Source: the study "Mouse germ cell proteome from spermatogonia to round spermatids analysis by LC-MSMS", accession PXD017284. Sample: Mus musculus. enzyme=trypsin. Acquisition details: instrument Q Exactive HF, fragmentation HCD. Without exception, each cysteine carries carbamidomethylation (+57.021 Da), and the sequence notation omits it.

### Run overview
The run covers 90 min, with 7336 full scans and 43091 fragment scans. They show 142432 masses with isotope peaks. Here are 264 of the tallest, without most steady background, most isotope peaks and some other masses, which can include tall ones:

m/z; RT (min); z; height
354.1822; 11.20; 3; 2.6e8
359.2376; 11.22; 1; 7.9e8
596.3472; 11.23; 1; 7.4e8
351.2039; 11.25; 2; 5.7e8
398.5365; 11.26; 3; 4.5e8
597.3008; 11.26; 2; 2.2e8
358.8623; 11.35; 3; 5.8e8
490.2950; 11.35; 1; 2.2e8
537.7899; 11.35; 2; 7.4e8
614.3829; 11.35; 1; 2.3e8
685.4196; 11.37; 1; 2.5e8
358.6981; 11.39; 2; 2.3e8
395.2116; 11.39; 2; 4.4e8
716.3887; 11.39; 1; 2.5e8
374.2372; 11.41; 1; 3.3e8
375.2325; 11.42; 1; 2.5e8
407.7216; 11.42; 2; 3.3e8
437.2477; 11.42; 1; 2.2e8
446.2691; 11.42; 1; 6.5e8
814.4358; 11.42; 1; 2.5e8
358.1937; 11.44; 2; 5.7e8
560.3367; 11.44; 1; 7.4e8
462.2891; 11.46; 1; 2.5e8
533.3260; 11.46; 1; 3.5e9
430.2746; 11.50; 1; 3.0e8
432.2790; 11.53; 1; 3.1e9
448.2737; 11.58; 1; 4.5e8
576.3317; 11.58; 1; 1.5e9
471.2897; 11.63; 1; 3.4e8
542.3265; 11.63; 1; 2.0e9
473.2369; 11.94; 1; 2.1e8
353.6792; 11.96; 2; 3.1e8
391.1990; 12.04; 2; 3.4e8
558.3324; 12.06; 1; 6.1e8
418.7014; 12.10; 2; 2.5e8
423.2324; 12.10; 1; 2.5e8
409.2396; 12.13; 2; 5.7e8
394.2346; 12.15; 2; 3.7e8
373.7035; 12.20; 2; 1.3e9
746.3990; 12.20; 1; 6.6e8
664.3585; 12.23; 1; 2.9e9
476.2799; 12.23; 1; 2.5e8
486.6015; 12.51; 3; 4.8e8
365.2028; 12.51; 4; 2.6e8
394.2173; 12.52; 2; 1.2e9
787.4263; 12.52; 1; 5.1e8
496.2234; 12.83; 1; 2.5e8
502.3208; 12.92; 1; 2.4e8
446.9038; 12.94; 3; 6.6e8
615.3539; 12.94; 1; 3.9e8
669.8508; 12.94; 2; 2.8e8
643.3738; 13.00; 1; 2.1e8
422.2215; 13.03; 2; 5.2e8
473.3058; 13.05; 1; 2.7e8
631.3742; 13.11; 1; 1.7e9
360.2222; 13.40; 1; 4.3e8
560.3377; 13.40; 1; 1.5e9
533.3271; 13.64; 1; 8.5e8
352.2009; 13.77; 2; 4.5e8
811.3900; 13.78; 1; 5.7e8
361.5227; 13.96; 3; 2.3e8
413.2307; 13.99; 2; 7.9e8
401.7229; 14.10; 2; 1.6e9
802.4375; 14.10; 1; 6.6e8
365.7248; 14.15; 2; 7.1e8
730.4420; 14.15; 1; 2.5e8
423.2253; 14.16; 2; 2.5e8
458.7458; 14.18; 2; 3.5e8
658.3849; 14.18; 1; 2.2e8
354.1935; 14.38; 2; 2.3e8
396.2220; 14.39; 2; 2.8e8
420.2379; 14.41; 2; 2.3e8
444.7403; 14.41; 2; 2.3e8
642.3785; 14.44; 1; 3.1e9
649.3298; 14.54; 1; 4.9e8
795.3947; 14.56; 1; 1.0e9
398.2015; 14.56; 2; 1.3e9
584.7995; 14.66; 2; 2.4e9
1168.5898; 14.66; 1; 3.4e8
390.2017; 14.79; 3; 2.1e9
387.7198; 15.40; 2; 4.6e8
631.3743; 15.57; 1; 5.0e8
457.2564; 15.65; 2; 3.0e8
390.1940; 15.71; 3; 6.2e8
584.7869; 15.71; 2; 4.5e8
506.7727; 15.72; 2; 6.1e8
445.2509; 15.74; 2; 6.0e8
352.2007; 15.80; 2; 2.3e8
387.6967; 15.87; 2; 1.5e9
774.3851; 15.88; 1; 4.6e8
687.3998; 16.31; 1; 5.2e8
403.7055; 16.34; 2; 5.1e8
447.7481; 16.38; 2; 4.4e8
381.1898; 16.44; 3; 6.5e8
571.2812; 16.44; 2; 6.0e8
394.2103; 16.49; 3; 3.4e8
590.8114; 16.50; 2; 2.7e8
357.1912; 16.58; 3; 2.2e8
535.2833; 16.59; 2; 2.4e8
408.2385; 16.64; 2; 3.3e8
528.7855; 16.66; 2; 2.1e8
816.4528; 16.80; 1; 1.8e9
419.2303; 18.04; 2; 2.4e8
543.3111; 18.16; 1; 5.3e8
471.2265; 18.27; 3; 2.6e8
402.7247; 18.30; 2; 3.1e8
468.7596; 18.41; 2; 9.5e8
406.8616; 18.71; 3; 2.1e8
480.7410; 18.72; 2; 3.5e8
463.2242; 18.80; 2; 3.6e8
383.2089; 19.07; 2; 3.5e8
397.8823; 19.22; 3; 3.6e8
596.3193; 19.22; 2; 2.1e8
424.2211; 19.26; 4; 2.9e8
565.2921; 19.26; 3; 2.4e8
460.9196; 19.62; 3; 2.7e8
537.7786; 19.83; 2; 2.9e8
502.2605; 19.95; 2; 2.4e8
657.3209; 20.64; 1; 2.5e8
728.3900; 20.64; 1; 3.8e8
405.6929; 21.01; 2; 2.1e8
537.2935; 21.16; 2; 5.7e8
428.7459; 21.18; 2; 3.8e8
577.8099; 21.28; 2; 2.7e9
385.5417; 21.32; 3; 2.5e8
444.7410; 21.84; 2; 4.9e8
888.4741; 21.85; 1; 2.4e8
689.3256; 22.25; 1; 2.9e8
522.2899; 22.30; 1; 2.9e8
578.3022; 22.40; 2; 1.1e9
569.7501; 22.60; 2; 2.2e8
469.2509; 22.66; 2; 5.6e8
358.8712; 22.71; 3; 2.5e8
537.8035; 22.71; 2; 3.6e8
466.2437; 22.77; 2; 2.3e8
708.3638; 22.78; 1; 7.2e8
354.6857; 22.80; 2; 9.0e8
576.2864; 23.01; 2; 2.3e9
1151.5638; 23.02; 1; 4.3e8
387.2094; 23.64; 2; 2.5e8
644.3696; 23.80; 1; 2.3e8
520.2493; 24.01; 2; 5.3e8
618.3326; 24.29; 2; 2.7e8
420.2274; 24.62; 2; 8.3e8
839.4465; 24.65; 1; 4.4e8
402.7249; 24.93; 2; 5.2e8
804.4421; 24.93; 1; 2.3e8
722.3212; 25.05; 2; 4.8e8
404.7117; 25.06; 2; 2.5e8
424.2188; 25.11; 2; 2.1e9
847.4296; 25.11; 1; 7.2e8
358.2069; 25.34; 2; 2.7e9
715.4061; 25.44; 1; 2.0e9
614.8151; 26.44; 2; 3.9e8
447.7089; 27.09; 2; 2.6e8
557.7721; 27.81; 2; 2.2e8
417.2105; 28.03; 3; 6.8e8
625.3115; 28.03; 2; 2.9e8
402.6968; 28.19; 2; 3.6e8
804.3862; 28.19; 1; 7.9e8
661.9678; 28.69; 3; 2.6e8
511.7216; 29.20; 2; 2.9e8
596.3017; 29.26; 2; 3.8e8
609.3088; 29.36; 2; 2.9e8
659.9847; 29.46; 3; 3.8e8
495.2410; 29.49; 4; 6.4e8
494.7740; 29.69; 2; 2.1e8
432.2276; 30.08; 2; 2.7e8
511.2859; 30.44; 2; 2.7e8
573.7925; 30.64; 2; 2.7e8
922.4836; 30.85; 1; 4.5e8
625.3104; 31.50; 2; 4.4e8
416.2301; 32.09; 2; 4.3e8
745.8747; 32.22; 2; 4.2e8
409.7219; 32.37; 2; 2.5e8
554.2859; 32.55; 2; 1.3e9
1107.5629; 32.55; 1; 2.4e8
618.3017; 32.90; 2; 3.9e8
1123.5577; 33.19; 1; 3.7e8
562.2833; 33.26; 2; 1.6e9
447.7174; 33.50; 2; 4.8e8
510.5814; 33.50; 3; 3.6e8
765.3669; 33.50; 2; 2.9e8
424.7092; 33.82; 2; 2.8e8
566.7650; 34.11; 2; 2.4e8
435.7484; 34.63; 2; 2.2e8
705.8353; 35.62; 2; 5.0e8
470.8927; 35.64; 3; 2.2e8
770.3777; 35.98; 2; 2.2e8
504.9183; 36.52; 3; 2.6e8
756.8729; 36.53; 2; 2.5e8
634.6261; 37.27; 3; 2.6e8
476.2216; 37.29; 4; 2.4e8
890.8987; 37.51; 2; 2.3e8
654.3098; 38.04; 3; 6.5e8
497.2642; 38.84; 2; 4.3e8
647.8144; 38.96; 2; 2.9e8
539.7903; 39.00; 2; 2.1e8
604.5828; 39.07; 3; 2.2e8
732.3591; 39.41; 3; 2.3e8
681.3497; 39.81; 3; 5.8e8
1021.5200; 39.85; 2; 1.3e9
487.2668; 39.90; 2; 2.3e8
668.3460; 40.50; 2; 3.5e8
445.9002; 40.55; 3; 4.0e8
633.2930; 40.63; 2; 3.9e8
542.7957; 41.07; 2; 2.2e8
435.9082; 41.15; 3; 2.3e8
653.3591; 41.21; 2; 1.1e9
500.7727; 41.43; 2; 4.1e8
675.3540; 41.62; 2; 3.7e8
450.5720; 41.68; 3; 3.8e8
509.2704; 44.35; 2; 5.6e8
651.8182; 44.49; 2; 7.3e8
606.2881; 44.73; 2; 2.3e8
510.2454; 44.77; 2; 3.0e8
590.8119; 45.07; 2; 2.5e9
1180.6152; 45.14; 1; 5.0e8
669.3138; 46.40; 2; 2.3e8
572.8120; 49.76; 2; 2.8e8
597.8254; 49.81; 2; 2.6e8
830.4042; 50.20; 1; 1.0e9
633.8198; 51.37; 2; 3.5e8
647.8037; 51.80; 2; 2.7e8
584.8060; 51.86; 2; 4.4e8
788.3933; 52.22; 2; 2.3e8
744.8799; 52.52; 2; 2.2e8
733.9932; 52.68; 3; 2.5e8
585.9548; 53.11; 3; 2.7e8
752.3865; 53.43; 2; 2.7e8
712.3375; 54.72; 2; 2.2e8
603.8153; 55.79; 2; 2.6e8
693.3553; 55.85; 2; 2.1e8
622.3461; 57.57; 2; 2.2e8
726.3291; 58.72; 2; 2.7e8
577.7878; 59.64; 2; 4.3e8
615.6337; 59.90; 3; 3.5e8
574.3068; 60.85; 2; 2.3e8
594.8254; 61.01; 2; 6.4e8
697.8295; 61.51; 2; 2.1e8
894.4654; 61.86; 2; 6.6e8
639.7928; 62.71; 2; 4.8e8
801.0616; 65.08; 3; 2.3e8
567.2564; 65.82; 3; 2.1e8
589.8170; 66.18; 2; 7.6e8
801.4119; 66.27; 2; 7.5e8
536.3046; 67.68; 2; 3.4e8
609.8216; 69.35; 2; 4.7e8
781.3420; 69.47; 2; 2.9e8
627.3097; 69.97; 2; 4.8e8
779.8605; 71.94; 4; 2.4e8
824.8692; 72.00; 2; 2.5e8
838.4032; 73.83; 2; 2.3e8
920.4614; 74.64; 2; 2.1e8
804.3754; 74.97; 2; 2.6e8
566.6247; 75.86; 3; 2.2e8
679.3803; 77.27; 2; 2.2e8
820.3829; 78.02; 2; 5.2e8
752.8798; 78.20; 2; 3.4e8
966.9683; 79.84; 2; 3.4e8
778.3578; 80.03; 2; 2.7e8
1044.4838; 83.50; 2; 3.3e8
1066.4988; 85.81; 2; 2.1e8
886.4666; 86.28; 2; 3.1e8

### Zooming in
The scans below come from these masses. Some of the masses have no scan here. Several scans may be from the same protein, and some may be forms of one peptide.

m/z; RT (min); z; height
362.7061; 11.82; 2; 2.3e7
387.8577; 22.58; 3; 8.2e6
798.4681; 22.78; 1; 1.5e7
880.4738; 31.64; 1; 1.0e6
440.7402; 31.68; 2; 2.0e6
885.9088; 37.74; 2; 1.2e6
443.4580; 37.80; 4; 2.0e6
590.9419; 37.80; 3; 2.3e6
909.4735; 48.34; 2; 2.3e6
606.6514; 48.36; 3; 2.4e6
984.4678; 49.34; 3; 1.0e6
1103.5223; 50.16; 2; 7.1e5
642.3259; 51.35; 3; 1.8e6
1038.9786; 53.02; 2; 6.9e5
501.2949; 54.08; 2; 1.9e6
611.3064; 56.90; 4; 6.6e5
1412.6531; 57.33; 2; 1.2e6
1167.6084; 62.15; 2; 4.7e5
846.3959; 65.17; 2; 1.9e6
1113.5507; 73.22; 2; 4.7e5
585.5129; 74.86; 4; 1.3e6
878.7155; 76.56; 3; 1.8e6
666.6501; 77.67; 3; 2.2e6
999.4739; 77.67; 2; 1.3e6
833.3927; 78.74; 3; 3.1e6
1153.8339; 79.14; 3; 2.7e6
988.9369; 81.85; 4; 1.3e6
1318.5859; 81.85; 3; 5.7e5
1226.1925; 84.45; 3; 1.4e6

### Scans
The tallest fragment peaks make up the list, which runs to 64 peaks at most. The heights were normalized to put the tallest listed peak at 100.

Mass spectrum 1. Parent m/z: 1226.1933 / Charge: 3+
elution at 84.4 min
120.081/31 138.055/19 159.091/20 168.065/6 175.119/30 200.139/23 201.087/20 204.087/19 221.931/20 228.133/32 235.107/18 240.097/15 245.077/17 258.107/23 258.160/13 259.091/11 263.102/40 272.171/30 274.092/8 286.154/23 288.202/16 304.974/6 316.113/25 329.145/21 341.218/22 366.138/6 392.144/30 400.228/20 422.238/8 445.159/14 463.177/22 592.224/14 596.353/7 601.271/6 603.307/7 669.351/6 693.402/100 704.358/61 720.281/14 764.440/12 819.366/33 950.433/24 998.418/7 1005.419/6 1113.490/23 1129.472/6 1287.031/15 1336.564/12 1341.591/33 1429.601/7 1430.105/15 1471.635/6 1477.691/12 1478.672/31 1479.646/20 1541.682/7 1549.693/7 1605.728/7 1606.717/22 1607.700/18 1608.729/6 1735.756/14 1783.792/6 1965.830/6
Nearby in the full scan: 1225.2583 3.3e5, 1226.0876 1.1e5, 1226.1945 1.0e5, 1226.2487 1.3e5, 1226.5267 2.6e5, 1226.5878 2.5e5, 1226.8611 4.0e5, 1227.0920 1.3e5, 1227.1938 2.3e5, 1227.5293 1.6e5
Potential peptides:
  FDEAEQVWVWEYETEEGAHDLYMDTGEEIR (almost certain, 99%)
Peak assignments:
704.358  y6
263.102  b2
1341.591  y11
819.366  b7
228.133  QV internal
1478.672  y12
120.081  immonium F
175.119  y1
392.144  b3
316.113  DEA internal
950.433  y8
1113.490  y9
258.107  EQ internal
286.154  VW internal
200.139  QV-CO internal
1606.717  y14
463.177  b4
329.145  AEQ internal
159.091  immonium W
201.087  EA internal
235.107  a2
1607.700  y26++
245.077  DE internal
288.202  y2
240.097  EQ-H2O internal
1287.031  y21++
1430.105  b23++ isotope
720.281  b6
445.159  DEAE internal
1735.756  y15
592.224  b5
258.160  VW-CO internal
1336.564  y22++
259.091  EE internal
603.307  y5
1549.693  y13
1429.601  b23++
1129.472  y19++
1005.419  b8
1965.830  y17
601.271  WVWE internal

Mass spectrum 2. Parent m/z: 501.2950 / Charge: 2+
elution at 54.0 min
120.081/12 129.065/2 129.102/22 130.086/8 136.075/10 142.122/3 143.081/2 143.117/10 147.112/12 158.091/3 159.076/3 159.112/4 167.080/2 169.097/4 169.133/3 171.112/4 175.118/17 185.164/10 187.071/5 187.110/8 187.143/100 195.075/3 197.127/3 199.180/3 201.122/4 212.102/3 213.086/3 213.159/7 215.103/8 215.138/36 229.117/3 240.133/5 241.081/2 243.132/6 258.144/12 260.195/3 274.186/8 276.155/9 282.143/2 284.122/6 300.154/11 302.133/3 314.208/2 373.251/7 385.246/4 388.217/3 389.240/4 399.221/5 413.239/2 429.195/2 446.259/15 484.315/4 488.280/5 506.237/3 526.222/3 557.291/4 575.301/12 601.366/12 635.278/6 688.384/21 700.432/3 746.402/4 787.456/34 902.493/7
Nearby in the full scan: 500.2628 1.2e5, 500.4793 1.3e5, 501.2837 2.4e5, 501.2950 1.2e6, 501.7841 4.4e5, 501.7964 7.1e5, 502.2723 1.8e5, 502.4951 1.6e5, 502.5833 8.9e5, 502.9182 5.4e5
Potential peptides:
  TLVLEGLEK (almost certain, 99%)
Peak assignments:
187.143  a2
215.138  b2
787.456  y7
129.102  y1-H2O
688.384  y6
446.259  y4
147.112  y1
258.144  y2-H2O
575.301  y5
300.154  LEG internal
185.164  LV-CO internal
143.117  GL-CO internal
276.155  y2
130.086  y1-NH3
213.159  LV internal
243.132  LE internal
399.221  VLEG internal
187.071  EG internal
557.291  y5-H2O
171.112  GL internal
389.240  y3
197.127  b2-H2O
159.076  EG-CO internal
429.195  EGLE internal
282.143  LEG-H2O internal
314.208  b3
413.239  LEGL internal

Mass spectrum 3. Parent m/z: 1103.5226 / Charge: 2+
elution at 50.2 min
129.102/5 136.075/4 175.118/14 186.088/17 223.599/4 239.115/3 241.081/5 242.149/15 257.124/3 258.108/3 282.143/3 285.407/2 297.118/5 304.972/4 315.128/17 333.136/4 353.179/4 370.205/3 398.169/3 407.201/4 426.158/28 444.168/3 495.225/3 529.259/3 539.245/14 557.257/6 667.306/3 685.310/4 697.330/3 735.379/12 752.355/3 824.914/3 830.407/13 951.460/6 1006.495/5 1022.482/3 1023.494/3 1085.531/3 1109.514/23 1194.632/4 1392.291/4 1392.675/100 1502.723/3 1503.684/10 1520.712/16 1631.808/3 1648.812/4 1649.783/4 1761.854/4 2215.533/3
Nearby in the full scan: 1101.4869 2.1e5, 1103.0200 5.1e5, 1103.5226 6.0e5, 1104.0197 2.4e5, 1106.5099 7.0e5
Potential peptides:
  EEGQLQQPSVSASEGTGLMTR picked at isotope +1 (almost certain, 99%)
Peak assignments:
1392.675  y14
426.158  b4-H2O
1109.514  y11
315.128  EGQ internal
186.088  GQ internal
1520.712  y15
242.149  QL internal
539.245  b5-H2O
175.118  y1
735.379  y7
1503.684  y15-NH3
557.257  b5
951.460  y9
241.081  b2-H2O
297.118  EGQ-H2O internal
407.201  y3
1761.854  y17
685.310  b6
1648.812  y16
444.168  b4
370.205  QLQ internal
257.124  QQ internal
667.306  b6-H2O
529.259  a5
1023.494  y10 isotope
1502.723  y15-H2O
1022.482  y10
824.914  y16++
752.355  y15-NH3++

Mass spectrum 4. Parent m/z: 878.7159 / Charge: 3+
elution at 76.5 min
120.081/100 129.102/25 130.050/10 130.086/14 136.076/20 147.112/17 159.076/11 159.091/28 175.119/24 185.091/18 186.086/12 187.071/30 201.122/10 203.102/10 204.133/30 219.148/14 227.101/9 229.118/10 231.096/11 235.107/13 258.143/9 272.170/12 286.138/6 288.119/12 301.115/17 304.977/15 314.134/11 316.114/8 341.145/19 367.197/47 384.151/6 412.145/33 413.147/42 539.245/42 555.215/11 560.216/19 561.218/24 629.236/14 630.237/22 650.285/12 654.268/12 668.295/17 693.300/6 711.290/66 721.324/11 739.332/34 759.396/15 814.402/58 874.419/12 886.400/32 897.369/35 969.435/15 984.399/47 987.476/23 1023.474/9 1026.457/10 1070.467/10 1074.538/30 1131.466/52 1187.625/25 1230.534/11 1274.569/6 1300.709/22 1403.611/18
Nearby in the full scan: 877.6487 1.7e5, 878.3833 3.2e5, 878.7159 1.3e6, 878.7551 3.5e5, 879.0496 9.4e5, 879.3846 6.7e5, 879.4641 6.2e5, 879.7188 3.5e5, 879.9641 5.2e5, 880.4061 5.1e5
Potential peptides:
  GSDGHTLAFTTEGEVFSWGDGDYGK picked at isotope +1 (almost certain, 99%)
Peak assignments:
120.081  immonium F
711.290  y7
1131.466  y10
984.399  y9
367.197  y3
539.245  y5
897.369  y8
739.332  b8
886.400  b9
187.071  EG internal
204.133  y2
159.091  immonium W
129.102  y1-H2O
136.076  immonium Y
185.091  TT-H2O internal
1403.611  b14
668.295  b7
147.112  y1
969.435  b10-H2O
130.086  y1-NH3
235.107  FS internal
650.285  b7-H2O
654.268  y6
288.119  TEG internal
159.076  EG-CO internal
1230.534  y11
231.096  TE internal
555.215  b6
721.324  b8-H2O
201.122  EV-CO internal
229.118  EV internal
203.102  TT internal
316.114  EGE internal
693.300  b14-H2O++
286.138  GEV internal
1274.569  b13

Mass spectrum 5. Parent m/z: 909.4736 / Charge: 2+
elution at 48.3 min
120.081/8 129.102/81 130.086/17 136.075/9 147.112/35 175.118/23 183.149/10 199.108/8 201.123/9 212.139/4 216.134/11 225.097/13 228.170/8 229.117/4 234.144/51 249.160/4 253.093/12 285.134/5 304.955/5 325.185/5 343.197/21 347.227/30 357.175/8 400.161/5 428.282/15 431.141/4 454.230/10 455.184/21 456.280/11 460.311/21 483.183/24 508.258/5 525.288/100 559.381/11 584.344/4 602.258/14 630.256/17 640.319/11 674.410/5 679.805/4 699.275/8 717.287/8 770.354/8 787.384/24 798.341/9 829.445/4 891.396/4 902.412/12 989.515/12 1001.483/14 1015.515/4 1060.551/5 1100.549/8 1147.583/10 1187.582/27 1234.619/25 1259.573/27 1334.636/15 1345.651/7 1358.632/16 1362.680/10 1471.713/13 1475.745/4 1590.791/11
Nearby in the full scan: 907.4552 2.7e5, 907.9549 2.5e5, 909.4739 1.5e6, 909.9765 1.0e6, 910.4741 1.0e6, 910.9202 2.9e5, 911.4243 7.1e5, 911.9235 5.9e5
Potential peptides:
  KVDIQSSAGEEDVLLSK (almost certain, 99%)
Peak assignments:
129.102  y1-H2O
234.144  y2
147.112  y1
347.227  y3
1259.573  b12
1234.619  y12
787.384  y15-NH3++
343.197  b3
460.311  y4
130.086  y1-NH3
1358.632  b13
1471.713  b14
989.515  y9
559.381  y5
216.134  y2-H2O
1590.791  y15
456.280  b4
1147.583  y11
1362.680  y13
201.123  LS internal
228.170  b2
357.175  DIQ internal
1345.651  y13-NH3
674.410  y6
508.258  b10++
1060.551  y10
325.185  b3-H2O
1475.745  y14
829.445  b8
431.141  GEED internal
229.117  DI internal
1015.515  b10
584.344  b5

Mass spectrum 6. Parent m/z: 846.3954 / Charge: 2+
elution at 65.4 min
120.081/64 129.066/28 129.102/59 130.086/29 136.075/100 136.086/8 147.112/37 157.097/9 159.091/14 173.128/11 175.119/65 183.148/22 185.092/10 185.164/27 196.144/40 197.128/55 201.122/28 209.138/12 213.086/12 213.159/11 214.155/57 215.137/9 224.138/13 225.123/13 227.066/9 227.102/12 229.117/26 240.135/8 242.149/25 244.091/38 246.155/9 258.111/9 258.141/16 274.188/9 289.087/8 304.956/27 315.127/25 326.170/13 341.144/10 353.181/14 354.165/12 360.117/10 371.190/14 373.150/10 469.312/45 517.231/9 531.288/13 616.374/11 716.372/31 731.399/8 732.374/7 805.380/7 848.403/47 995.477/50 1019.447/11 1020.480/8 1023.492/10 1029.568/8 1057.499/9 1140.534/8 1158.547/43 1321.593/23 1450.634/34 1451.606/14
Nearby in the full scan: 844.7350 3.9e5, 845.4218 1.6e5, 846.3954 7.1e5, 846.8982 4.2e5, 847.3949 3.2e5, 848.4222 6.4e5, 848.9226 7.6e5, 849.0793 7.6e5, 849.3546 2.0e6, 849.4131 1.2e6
Potential peptides:
  QIEYYFSTENLER (almost certain, 99%)
Peak assignments:
136.075  immonium Y
175.119  y1
120.081  immonium F
214.155  a2
995.477  y8
848.403  y7
1158.547  y9
244.091  EN internal
1450.634  y11
242.149  b2
1321.593  y10
353.181  b3-H2O
371.190  b3
225.123  b2-NH3
531.288  y4
224.138  b2-H2O
354.165  b3-NH3
517.231  b4-NH3
1140.534  y9-H2O

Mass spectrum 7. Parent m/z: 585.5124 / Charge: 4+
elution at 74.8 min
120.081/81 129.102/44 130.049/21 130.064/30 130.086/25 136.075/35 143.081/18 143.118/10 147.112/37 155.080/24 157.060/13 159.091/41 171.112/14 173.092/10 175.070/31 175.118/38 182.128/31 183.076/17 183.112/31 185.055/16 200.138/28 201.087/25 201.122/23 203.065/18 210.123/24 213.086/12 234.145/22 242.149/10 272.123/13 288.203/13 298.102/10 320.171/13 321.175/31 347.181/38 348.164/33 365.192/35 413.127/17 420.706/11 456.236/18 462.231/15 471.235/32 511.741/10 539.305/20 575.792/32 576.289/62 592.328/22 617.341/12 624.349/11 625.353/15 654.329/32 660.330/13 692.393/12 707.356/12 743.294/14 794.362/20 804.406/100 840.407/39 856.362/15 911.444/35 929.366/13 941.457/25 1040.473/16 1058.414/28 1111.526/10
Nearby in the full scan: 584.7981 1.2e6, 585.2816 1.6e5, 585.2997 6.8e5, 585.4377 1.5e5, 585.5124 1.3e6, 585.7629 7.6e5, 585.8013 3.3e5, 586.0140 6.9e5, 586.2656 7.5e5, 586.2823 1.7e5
Potential peptides:
  DSDGRPDWEVAAEAWDNHLR (almost certain, 99%)
Peak assignments:
159.091  immonium W
840.407  y6
175.118  y1
911.444  y7
654.329  y5
175.070  a2
1058.414  b9
539.305  y4
203.065  b2
185.055  b2-H2O
743.294  b7
272.123  AAE internal
929.366  b8
288.203  y2
420.706  y6++
511.741  y8-H2O++
242.149  VAA internal
1111.526  y9
Probable second peptide in the scan: QVHPDTGISSK, charge 2, m/z 584.80; its peaks: y1 147.112, y2 234.145, y3 321.175, b3 365.192, y6 592.328, y7 707.356, y8 804.406

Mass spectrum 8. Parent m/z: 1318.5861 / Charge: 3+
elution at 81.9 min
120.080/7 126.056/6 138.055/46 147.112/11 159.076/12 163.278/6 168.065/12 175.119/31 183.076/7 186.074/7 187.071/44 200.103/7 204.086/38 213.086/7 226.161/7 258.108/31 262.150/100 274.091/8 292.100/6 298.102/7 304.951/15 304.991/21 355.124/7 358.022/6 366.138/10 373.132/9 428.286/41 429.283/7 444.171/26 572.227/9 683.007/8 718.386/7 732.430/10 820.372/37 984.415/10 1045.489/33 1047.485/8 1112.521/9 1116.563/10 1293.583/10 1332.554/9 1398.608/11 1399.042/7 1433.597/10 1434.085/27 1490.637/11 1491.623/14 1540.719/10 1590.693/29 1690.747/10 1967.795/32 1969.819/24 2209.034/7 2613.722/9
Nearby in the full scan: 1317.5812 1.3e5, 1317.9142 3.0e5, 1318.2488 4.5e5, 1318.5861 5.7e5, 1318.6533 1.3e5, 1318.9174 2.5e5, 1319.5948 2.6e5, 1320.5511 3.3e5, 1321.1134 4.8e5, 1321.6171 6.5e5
Potential peptides:
  GEADAQSITVLAMWMIEHPGHEDEEEPQPSSTADSR picked at isotope +3 (highly likely, 90%)
Peak assignments:
262.150  y2
187.071  b2
820.372  y8
1045.489  y10
1967.795  y18
175.119  y1
258.108  b3
444.171  b5
159.076  a2
984.415  y18++
1433.597  y25++
1332.554  y23++
373.132  b4
572.227  b6
355.124  b4-H2O
200.103  AQ internal

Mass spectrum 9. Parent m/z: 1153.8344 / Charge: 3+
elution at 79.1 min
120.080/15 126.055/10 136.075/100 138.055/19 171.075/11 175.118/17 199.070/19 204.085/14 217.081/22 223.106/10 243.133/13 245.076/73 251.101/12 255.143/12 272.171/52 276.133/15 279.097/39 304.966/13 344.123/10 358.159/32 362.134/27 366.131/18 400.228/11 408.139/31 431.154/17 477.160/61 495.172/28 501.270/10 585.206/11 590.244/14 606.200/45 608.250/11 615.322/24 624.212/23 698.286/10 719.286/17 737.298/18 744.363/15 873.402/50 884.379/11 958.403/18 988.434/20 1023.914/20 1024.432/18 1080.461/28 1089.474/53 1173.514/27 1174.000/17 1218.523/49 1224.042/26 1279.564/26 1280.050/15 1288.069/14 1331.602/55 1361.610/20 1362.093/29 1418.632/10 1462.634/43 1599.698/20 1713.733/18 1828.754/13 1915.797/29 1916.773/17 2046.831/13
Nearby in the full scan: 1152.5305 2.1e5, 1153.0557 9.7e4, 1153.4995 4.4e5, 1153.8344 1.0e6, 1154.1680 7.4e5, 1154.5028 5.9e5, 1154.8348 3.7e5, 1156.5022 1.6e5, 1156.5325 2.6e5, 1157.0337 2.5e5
Potential peptides:
  ESYDELFQTSVLMSDNHMLETDEENTQPR picked at isotope +1 (almost certain, 99%)
Peak assignments:
136.075  immonium Y
245.076  DE internal
477.160  b4-H2O
1331.602  y11
1089.474  y9
272.171  y2
873.402  y7
1218.523  y10
606.200  b5-H2O
1462.634  y12
279.097  YD internal
358.159  DEL internal
408.139  YDE internal
1915.797  y16
1080.461  y18++
495.172  b4
362.134  b3-H2O
1173.514  y20++
1279.564  y22-NH3++
1224.042  y21++
615.322  y5
624.212  b5
217.081  b2
988.434  y8
1023.914  y17++
1361.610  y23++
1599.698  y13
199.070  b2-H2O
366.131  SYD internal
1713.733  y14
737.298  b6
958.403  y16++
719.286  b6-H2O
175.118  y1
276.133  FQ internal
744.363  y6
120.080  immonium F
1288.069  y22++
243.133  EL internal
2046.831  y17
1828.754  y15
255.143  y2-NH3
251.101  SY internal
884.379  b7
400.228  y3
223.106  SY-CO internal
501.270  y4

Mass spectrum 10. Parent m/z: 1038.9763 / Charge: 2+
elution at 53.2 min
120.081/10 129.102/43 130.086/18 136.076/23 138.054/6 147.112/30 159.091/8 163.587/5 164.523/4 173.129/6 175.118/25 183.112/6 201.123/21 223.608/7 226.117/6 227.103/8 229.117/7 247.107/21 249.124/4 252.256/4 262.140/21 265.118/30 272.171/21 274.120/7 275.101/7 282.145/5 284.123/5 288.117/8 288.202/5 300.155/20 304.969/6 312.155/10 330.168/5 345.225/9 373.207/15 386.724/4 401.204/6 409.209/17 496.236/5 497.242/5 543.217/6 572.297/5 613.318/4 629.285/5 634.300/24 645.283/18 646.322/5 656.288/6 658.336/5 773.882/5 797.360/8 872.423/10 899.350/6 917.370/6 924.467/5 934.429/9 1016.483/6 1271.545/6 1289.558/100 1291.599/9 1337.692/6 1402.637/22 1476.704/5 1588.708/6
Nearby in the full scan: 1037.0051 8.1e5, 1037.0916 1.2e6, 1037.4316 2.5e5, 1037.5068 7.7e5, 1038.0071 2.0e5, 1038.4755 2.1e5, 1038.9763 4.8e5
Potential peptides:
  ISEASWLPEEHYSSSPEK picked at isotope +1 (almost certain, 99%)
Peak assignments:
1289.558  y11
129.102  y1-H2O
147.112  y1
634.300  y6
136.076  immonium Y
1402.637  y12
201.123  b2
130.086  y1-NH3
645.283  y11++
373.207  y3
312.155  b3-H2O
934.429  y8
288.117  SEA internal
159.091  immonium W
797.360  y7
227.103  PE internal
274.120  SW internal
1588.708  y13
173.129  a2
401.204  b4
1271.545  y11-H2O
183.112  b2-H2O
330.168  b3

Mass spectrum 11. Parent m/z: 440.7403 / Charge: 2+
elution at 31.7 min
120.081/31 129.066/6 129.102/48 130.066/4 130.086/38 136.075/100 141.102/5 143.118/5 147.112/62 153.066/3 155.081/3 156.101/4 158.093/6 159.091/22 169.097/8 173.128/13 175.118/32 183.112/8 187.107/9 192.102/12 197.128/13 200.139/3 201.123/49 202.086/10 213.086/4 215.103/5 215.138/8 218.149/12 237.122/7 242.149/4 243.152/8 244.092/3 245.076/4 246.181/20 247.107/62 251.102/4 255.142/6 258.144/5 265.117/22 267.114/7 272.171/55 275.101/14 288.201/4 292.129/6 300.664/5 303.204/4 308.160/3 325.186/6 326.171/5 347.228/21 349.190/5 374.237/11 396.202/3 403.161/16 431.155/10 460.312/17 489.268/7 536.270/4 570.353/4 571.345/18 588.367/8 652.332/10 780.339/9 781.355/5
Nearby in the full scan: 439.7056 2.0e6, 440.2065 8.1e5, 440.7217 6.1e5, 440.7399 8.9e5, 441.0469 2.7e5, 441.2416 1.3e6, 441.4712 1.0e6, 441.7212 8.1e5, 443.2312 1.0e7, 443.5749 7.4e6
Potential peptides:
  EYQLTVK (almost certain, 99%)
Peak assignments:
136.075  immonium Y
147.112  y1
129.102  y1-H2O
130.086  y1-NH3
265.117  a2
347.228  y3
246.181  y2
571.345  y5-NH3
460.312  y4
403.161  b3-H2O
275.101  b2-H2O
588.367  y5
570.353  y5-H2O

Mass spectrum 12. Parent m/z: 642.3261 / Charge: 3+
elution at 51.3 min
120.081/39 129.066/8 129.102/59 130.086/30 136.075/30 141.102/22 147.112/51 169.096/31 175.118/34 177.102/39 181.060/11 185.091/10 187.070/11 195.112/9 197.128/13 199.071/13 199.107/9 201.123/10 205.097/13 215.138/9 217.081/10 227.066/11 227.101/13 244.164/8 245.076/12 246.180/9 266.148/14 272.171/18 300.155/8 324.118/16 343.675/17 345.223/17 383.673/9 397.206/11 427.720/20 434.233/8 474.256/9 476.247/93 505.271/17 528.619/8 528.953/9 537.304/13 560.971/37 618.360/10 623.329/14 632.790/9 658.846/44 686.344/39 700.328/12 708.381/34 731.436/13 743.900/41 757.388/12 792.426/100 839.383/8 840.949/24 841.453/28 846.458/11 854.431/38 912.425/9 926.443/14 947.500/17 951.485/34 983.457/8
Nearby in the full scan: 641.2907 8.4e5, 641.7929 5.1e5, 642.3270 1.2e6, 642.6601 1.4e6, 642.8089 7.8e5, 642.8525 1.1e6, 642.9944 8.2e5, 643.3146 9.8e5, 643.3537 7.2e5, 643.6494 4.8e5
Potential peptides:
  EDPPAVAGDRDALLAATSR (almost certain, 99%)
Peak assignments:
792.426  y16++
658.846  y13++
743.900  y15++
560.971  y17+++
708.381  y14++
175.118  y1
841.453  y17++ isotope
840.949  y17++
505.271  y5
324.118  b3-H2O
266.148  PPA internal
623.329  y12++
537.304  y10++
731.436  y7
245.076  b2
227.066  b2-H2O
618.360  y6
217.081  a2
528.953  y16+++ isotope
528.619  y16+++
434.233  y4
300.155  DAL internal

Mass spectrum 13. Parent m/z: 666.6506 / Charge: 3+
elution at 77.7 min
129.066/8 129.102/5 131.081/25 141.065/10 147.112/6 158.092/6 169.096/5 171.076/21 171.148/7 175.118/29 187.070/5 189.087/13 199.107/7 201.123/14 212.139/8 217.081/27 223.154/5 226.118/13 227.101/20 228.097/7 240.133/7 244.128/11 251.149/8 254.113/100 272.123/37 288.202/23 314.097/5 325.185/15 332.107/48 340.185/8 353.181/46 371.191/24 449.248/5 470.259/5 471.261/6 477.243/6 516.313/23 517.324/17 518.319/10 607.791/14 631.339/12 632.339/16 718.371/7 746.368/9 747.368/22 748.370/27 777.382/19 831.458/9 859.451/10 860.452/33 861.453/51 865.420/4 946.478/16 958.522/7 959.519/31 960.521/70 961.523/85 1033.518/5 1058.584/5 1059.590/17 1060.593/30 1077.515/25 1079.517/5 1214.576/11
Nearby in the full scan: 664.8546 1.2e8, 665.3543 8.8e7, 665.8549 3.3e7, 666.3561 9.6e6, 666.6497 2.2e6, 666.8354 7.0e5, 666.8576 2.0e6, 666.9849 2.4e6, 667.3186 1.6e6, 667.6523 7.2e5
Potential peptides:
  TDDIPELHMDLSDIVER (almost certain, 99%)
Peak assignments:
332.107  b3
175.118  y1
217.081  b2
1077.515  y9
516.313  y4
777.382  y13++
946.478  y8
607.791  y10++
189.087  a2
631.339  y5
1214.576  y10
831.458  y7
340.185  IPE internal
718.371  y6
477.243  PELH internal
158.092  y1-NH3
314.097  b3-H2O

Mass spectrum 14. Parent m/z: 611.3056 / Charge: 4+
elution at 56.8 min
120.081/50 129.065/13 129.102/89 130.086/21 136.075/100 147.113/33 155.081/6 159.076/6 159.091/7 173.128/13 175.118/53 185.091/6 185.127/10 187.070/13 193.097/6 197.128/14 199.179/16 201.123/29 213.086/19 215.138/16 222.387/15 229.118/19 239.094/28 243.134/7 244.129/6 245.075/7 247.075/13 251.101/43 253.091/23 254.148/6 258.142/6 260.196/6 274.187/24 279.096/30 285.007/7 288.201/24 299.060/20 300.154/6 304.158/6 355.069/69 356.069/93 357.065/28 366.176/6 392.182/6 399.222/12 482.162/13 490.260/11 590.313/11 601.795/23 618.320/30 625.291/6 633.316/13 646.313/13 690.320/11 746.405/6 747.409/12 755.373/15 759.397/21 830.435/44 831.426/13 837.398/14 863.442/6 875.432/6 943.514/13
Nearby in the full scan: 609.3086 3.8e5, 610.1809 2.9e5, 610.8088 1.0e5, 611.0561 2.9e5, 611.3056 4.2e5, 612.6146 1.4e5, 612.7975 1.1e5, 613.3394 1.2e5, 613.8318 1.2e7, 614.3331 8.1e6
Potential peptides: unknown

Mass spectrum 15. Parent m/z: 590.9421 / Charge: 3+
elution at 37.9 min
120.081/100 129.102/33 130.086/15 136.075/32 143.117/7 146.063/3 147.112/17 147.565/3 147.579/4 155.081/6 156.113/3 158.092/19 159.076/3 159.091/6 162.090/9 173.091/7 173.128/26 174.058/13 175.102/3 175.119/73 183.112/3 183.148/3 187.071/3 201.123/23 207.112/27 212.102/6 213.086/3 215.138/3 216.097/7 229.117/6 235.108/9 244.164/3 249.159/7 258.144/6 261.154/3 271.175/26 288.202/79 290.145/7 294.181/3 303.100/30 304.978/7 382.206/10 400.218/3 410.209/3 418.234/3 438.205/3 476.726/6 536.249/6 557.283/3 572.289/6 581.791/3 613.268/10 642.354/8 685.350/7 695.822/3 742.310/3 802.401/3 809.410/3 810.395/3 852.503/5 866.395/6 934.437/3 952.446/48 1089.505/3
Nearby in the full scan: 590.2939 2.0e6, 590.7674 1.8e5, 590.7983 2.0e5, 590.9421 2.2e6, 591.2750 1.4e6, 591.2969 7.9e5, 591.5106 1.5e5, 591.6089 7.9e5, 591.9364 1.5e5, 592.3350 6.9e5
Potential peptides:
  FSFGTAAHPIEHGEDR (highly likely, 90%)
Peak assignments:
120.081  immonium F
175.119  y1
952.446  y8
207.112  a2
158.092  y1-NH3
613.268  y5
235.108  b2
290.145  y2
476.726  y8++
536.249  y9-H2O++
742.310  y6
1089.505  y9
934.437  y8-H2O

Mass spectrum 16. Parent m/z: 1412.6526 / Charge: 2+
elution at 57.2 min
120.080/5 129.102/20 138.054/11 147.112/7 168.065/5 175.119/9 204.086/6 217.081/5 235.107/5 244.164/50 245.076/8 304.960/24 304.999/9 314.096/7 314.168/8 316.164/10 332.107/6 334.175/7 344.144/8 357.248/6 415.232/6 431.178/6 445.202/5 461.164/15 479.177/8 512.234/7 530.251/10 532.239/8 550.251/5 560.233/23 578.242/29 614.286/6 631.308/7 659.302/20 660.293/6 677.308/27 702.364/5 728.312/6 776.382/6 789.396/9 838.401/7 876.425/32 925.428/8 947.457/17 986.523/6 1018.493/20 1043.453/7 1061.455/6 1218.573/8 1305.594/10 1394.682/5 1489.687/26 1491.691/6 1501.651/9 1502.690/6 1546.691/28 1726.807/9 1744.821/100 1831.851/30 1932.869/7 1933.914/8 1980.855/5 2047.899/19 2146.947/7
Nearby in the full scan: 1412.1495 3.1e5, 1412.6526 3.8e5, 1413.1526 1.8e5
Potential peptides:
  VVDESFVDTSPTGPSSAEAASSSEELPK picked at isotope +1 (almost certain, 99%)
Peak assignments:
1744.821  y18
244.164  y2
876.425  y8
1831.851  y19
1546.691  y16
677.308  b6
1489.687  y15
129.102  y1-H2O
1018.493  y10
659.302  b6-H2O
2047.899  y21
947.457  y9
1305.594  y13
530.251  b5
316.164  SFV-H2O internal
1726.807  y18-H2O
789.396  y7
245.076  DE internal
344.144  VDE internal
479.177  DESF internal
1218.573  y12
314.168  b3
334.175  SFV internal
2146.947  y22
147.112  y1
1932.869  y20
512.234  b5-H2O
314.096  DES-H2O internal
776.382  b7
332.107  DES internal
357.248  y3
431.178  VDES internal
1061.455  b10-H2O
235.107  SF internal
217.081  ES internal
120.080  immonium F
702.364  y6

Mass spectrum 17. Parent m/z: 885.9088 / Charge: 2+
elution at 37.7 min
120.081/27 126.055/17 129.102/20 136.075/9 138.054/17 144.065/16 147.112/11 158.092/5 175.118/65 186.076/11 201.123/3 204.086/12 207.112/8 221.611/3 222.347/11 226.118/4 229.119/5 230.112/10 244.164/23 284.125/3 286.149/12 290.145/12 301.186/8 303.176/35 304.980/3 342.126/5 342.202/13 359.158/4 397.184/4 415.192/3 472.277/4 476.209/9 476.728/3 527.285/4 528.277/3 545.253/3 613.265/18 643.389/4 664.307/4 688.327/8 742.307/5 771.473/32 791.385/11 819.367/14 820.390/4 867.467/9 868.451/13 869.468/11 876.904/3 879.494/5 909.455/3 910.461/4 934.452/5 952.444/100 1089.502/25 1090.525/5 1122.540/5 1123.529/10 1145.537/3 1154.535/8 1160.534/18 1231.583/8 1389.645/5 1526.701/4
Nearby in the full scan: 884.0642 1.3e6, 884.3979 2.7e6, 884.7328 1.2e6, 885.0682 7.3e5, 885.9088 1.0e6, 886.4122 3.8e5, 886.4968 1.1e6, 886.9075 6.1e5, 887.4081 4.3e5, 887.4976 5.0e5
Same neutral mass as scan 15, at another charge and at about the same time. The peaks in common include that scan's y1, y2, y5, y6, y8, y8++ and y9.
Potential peptides:
  FSFGTAAHPIEHGEDR (almost certain, 99%)
Peak assignments:
952.444  y8
175.118  y1
120.081  immonium F
1089.502  y9
613.265  y5
1160.534  y10
819.367  b8
290.145  y2
791.385  a8
230.112  GTA internal
476.209  y4
207.112  a2
1231.583  y11
158.092  y1-NH3
742.307  y6
1389.645  y13
664.307  b7-H2O
476.728  y8++
876.904  p-H2O++
545.253  y9++

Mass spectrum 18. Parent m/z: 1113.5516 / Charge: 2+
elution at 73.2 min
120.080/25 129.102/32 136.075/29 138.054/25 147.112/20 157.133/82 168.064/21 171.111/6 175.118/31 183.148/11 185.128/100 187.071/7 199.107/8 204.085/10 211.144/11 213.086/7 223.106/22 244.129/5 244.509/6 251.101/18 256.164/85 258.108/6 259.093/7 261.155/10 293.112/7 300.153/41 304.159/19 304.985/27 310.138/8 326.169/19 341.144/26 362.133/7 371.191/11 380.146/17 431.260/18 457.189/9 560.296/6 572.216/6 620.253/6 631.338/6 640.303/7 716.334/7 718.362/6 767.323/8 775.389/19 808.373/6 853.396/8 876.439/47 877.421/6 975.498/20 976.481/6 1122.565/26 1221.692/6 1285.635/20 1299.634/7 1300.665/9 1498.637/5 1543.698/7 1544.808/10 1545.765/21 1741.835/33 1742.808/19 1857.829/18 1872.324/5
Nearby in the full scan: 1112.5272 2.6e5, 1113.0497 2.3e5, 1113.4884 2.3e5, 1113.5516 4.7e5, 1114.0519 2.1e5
Potential peptides:
  AIAIDPTEEYFVTGSAEGNIK picked at isotope +1 (almost certain, 98%)
Peak assignments:
185.128  b2
256.164  b3
157.133  a2
876.439  y9
300.153  AID internal
1741.835  y16
129.102  y1-H2O
136.075  immonium Y
1122.565  y11
120.080  immonium F
1285.635  y12
147.112  y1
975.498  y10
326.169  IDP internal
775.389  y8
431.260  y4
457.189  PTEE internal
767.323  PTEEYF internal
199.107  PT internal
213.086  DP internal
187.071  EG internal
1543.698  y14
259.093  EE internal
293.112  EY internal
258.108  AEG internal
718.362  y7
560.296  y5
631.338  y6
976.481  y18-H2O++
171.111  PT-CO internal
620.253  PTEEY internal

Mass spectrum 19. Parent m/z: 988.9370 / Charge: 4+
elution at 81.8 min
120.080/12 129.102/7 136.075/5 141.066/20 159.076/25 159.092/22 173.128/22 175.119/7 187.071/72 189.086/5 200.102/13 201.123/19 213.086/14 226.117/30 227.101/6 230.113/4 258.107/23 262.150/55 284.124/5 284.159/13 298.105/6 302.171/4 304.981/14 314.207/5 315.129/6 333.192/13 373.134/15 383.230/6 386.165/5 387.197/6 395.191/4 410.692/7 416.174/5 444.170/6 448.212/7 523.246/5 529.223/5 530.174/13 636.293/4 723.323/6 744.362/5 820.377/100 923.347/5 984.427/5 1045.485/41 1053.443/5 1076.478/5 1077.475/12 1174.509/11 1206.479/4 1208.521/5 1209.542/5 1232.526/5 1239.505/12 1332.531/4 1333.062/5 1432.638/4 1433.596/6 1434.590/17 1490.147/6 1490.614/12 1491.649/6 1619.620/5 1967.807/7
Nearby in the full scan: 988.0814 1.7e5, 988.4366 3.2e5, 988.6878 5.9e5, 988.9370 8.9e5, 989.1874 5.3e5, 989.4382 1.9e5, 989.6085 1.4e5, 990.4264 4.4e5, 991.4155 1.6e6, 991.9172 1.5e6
Potential peptides:
  GEADAQSITVLAMWMIEHPGHEDEEEPQPSSTADSR picked at isotope +2 (highly likely, 90%)
Peak assignments:
820.377  y8
187.071  b2
262.150  y2
1045.485  y10
226.117  PQ internal
159.076  a2
258.107  b3
173.128  SI-CO internal
159.092  immonium W
201.123  SI internal
373.134  b4
200.102  AQ internal
284.159  SIT-H2O internal
448.212  y4
175.119  y1
410.692  y8++
1967.807  y18
315.129  DAQ internal
1433.596  y25++
444.170  b5
723.323  y7
1490.147  y26++
227.101  EP internal
523.246  y10++
386.165  ADAQ internal
189.086  ST internal
416.174  a5
314.207  ITV internal
636.293  y6
230.113  a3
302.171  SIT internal

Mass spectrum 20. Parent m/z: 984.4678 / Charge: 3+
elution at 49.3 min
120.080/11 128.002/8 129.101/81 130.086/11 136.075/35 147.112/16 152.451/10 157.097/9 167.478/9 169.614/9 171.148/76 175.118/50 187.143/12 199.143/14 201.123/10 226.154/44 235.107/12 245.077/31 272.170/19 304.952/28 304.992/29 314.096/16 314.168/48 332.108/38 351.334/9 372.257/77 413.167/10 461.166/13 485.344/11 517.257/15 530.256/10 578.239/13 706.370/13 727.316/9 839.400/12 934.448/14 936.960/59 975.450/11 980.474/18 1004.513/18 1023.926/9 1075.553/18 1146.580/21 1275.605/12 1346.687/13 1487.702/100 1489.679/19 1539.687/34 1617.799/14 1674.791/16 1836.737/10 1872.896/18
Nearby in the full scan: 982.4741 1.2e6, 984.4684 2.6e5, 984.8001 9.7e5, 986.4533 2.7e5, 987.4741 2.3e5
Potential peptides:
  VVDESFVDTSPTGPSSAEAASSSEELPKK (almost certain, 99%)
Peak assignments:
129.101  y1-H2O
372.257  y3
171.148  a2
936.960  y19++
314.168  b3
332.108  DES internal
1146.580  y11
1075.553  y10
1004.513  y9
1872.896  y19
980.474  y20++
147.112  y1
314.096  DES-H2O internal
1674.791  y17
1617.799  y16
199.143  b2
1346.687  y13
485.344  y4
120.080  immonium F
130.086  y1-NH3
530.256  b5

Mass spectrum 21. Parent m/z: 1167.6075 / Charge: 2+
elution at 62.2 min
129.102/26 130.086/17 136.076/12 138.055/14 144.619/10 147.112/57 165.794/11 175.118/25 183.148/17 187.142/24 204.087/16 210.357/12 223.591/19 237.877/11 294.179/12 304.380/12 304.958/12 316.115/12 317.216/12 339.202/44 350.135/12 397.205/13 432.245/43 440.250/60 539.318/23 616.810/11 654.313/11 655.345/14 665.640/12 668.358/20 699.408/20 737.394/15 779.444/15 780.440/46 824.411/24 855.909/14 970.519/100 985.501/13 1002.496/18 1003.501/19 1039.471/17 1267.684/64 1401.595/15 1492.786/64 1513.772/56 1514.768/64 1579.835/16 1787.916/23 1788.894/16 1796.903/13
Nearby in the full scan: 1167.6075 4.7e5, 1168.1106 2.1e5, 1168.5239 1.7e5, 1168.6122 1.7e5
Potential peptides:
  TPIQVESSPQPSLPAEQLN[Deamidated]GLK (highly likely, 90%)
Peak assignments:
970.519  y9
1514.768  b15-H2O
1267.684  y12
1492.786  y14
440.250  b4
147.112  y1
339.202  PIQ internal
432.245  y4
129.102  y1-H2O
824.411  b8-H2O
539.318  b5
668.358  b6
1003.501  y19-NH3++
130.086  y1-NH3
1579.835  y15
294.179  b3-H2O
317.216  y3

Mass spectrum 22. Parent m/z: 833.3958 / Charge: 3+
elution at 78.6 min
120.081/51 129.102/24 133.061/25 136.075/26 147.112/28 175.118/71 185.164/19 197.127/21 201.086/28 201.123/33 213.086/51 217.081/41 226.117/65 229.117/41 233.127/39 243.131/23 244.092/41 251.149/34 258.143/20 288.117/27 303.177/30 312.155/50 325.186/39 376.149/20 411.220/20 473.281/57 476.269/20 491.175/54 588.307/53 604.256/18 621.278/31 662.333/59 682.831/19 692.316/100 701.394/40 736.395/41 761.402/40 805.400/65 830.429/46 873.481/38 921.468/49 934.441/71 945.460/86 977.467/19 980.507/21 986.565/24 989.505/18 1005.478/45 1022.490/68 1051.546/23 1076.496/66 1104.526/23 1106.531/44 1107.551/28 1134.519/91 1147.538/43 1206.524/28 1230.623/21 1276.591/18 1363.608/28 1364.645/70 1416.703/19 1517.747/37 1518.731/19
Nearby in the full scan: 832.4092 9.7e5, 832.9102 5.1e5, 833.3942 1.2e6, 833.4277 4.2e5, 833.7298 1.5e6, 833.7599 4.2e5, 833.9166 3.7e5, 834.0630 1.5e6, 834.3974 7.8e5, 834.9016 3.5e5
Potential peptides:
  HLLESGVNDGLSEAMDELDAVQR (almost certain, 99%)
Peak assignments:
945.460  y8
175.118  y1
1022.490  b10
1076.496  y9
473.281  y4
588.307  y5
830.429  y7
1147.538  y10
736.395  b7
701.394  y6
251.149  b2
303.177  y2
1363.608  y12
288.117  SEA internal
258.143  GLS internal
1276.591  y11
Probable second peptide in the scan: RDFMAALEAEPYDDIVGETVEK, charge 3, m/z 833.40; its peaks: y1 147.112, y4 476.269, b5 621.278, y6 662.333, b6 692.316, y7 761.402, b7 805.400, b8 934.441, y9 989.505, b9 1005.478, b10 1134.519, y12 1364.645

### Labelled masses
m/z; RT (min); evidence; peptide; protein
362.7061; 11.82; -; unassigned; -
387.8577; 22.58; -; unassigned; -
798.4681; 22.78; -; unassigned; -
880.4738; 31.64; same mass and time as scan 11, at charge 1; EYQLTVK; Ndc80
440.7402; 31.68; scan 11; EYQLTVK; Ndc80
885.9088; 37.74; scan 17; FSFGTAAHPIEHGEDR; Usp32
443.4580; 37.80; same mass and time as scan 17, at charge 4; FSFGTAAHPIEHGEDR; Usp32
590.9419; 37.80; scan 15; FSFGTAAHPIEHGEDR; Usp32
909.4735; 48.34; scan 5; KVDIQSSAGEEDVLLSK; Usp32
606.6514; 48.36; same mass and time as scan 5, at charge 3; KVDIQSSAGEEDVLLSK; Usp32
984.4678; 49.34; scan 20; VVDESFVDTSPTGPSSAEAASSSEELPKK; Polr3h
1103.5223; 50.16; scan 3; EEGQLQQPSVSASEGTGLMTR picked at isotope +1; Herc1
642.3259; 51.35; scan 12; EDPPAVAGDRDALLAATSR; Larp1b
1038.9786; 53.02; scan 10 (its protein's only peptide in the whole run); ISEASWLPEEHYSSSPEK picked at isotope +1; Dmxl1 (rests on one peptide)
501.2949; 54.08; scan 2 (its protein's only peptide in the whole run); TLVLEGLEK; Vwa8 (rests on one peptide)
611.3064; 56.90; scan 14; unassigned; -
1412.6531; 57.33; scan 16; VVDESFVDTSPTGPSSAEAASSSEELPK picked at isotope +1; Polr3h
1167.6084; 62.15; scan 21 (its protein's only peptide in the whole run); TPIQVESSPQPSLPAEQLN[Deamidated]GLK; Cdca3 (rests on one peptide)
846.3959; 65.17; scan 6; QIEYYFSTENLER; Larp1b
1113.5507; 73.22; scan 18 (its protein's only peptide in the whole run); AIAIDPTEEYFVTGSAEGNIK picked at isotope +1; Dmxl1 (rests on one peptide)
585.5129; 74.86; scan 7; DSDGRPDWEVAAEAWDNHLR; Usp32
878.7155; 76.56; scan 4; GSDGHTLAFTTEGEVFSWGDGDYGK picked at isotope +1; Herc1
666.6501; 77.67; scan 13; TDDIPELHMDLSDIVER; Usp32
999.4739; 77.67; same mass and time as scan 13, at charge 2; TDDIPELHMDLSDIVER; Usp32
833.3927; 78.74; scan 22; HLLESGVNDGLSEAMDELDAVQR; Ndc80
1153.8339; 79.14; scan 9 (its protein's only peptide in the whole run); ESYDELFQTSVLMSDNHMLETDEENTQPR picked at isotope +1; Dmxl1 (rests on one peptide)
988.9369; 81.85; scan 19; GEADAQSITVLAMWMIEHPGHEDEEEPQPSSTADSR picked at isotope +2; Herc1
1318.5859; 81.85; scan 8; GEADAQSITVLAMWMIEHPGHEDEEEPQPSSTADSR picked at isotope +3; Herc1
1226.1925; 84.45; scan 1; FDEAEQVWVWEYETEEGAHDLYMDTGEEIR; Polr3h

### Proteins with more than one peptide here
- Scans 1, 16 and 20: 3 peptides of DNA-directed RNA polymerase III subunit RPC8 (Polr3h, Q9D2C6). These scans cover residues 120-149 and 152-180 of its 204 residues.
- Scans 3, 4, 8 and 19: 3 peptides of HECT-type E3 ubiquitin transferase (Herc1, E9PZP8). These scans cover residues 465-489, 1468-1488 and 2776-2811 of its 4859 residues.
- Scans 5, 7, 13, 15 and 17: 4 peptides of Ubiquitin carboxyl-terminal hydrolase 32 (Usp32, F8VPZ3). These scans cover residues 305-321, 431-446, 854-873 and 1344-1360 of its 1604 residues.
- Scans 6 and 12: 2 peptides of La ribonucleoprotein 1B (Larp1b, F6U5V1). These scans cover residues 14-32 and 428-440 of its 541 residues.
- Scans 9, 10 and 18: 3 peptides of DmX-like protein 1 (Dmxl1, Q6PNC0). These scans cover residues 902-919, 1439-1467 and 2919-2939 of its 3013 residues.
- Scans 11 and 22: 2 peptides of Kinetochore protein NDC80 homolog (Ndc80, Q9D0F1). These scans cover residues 540-569 of its 642 residues.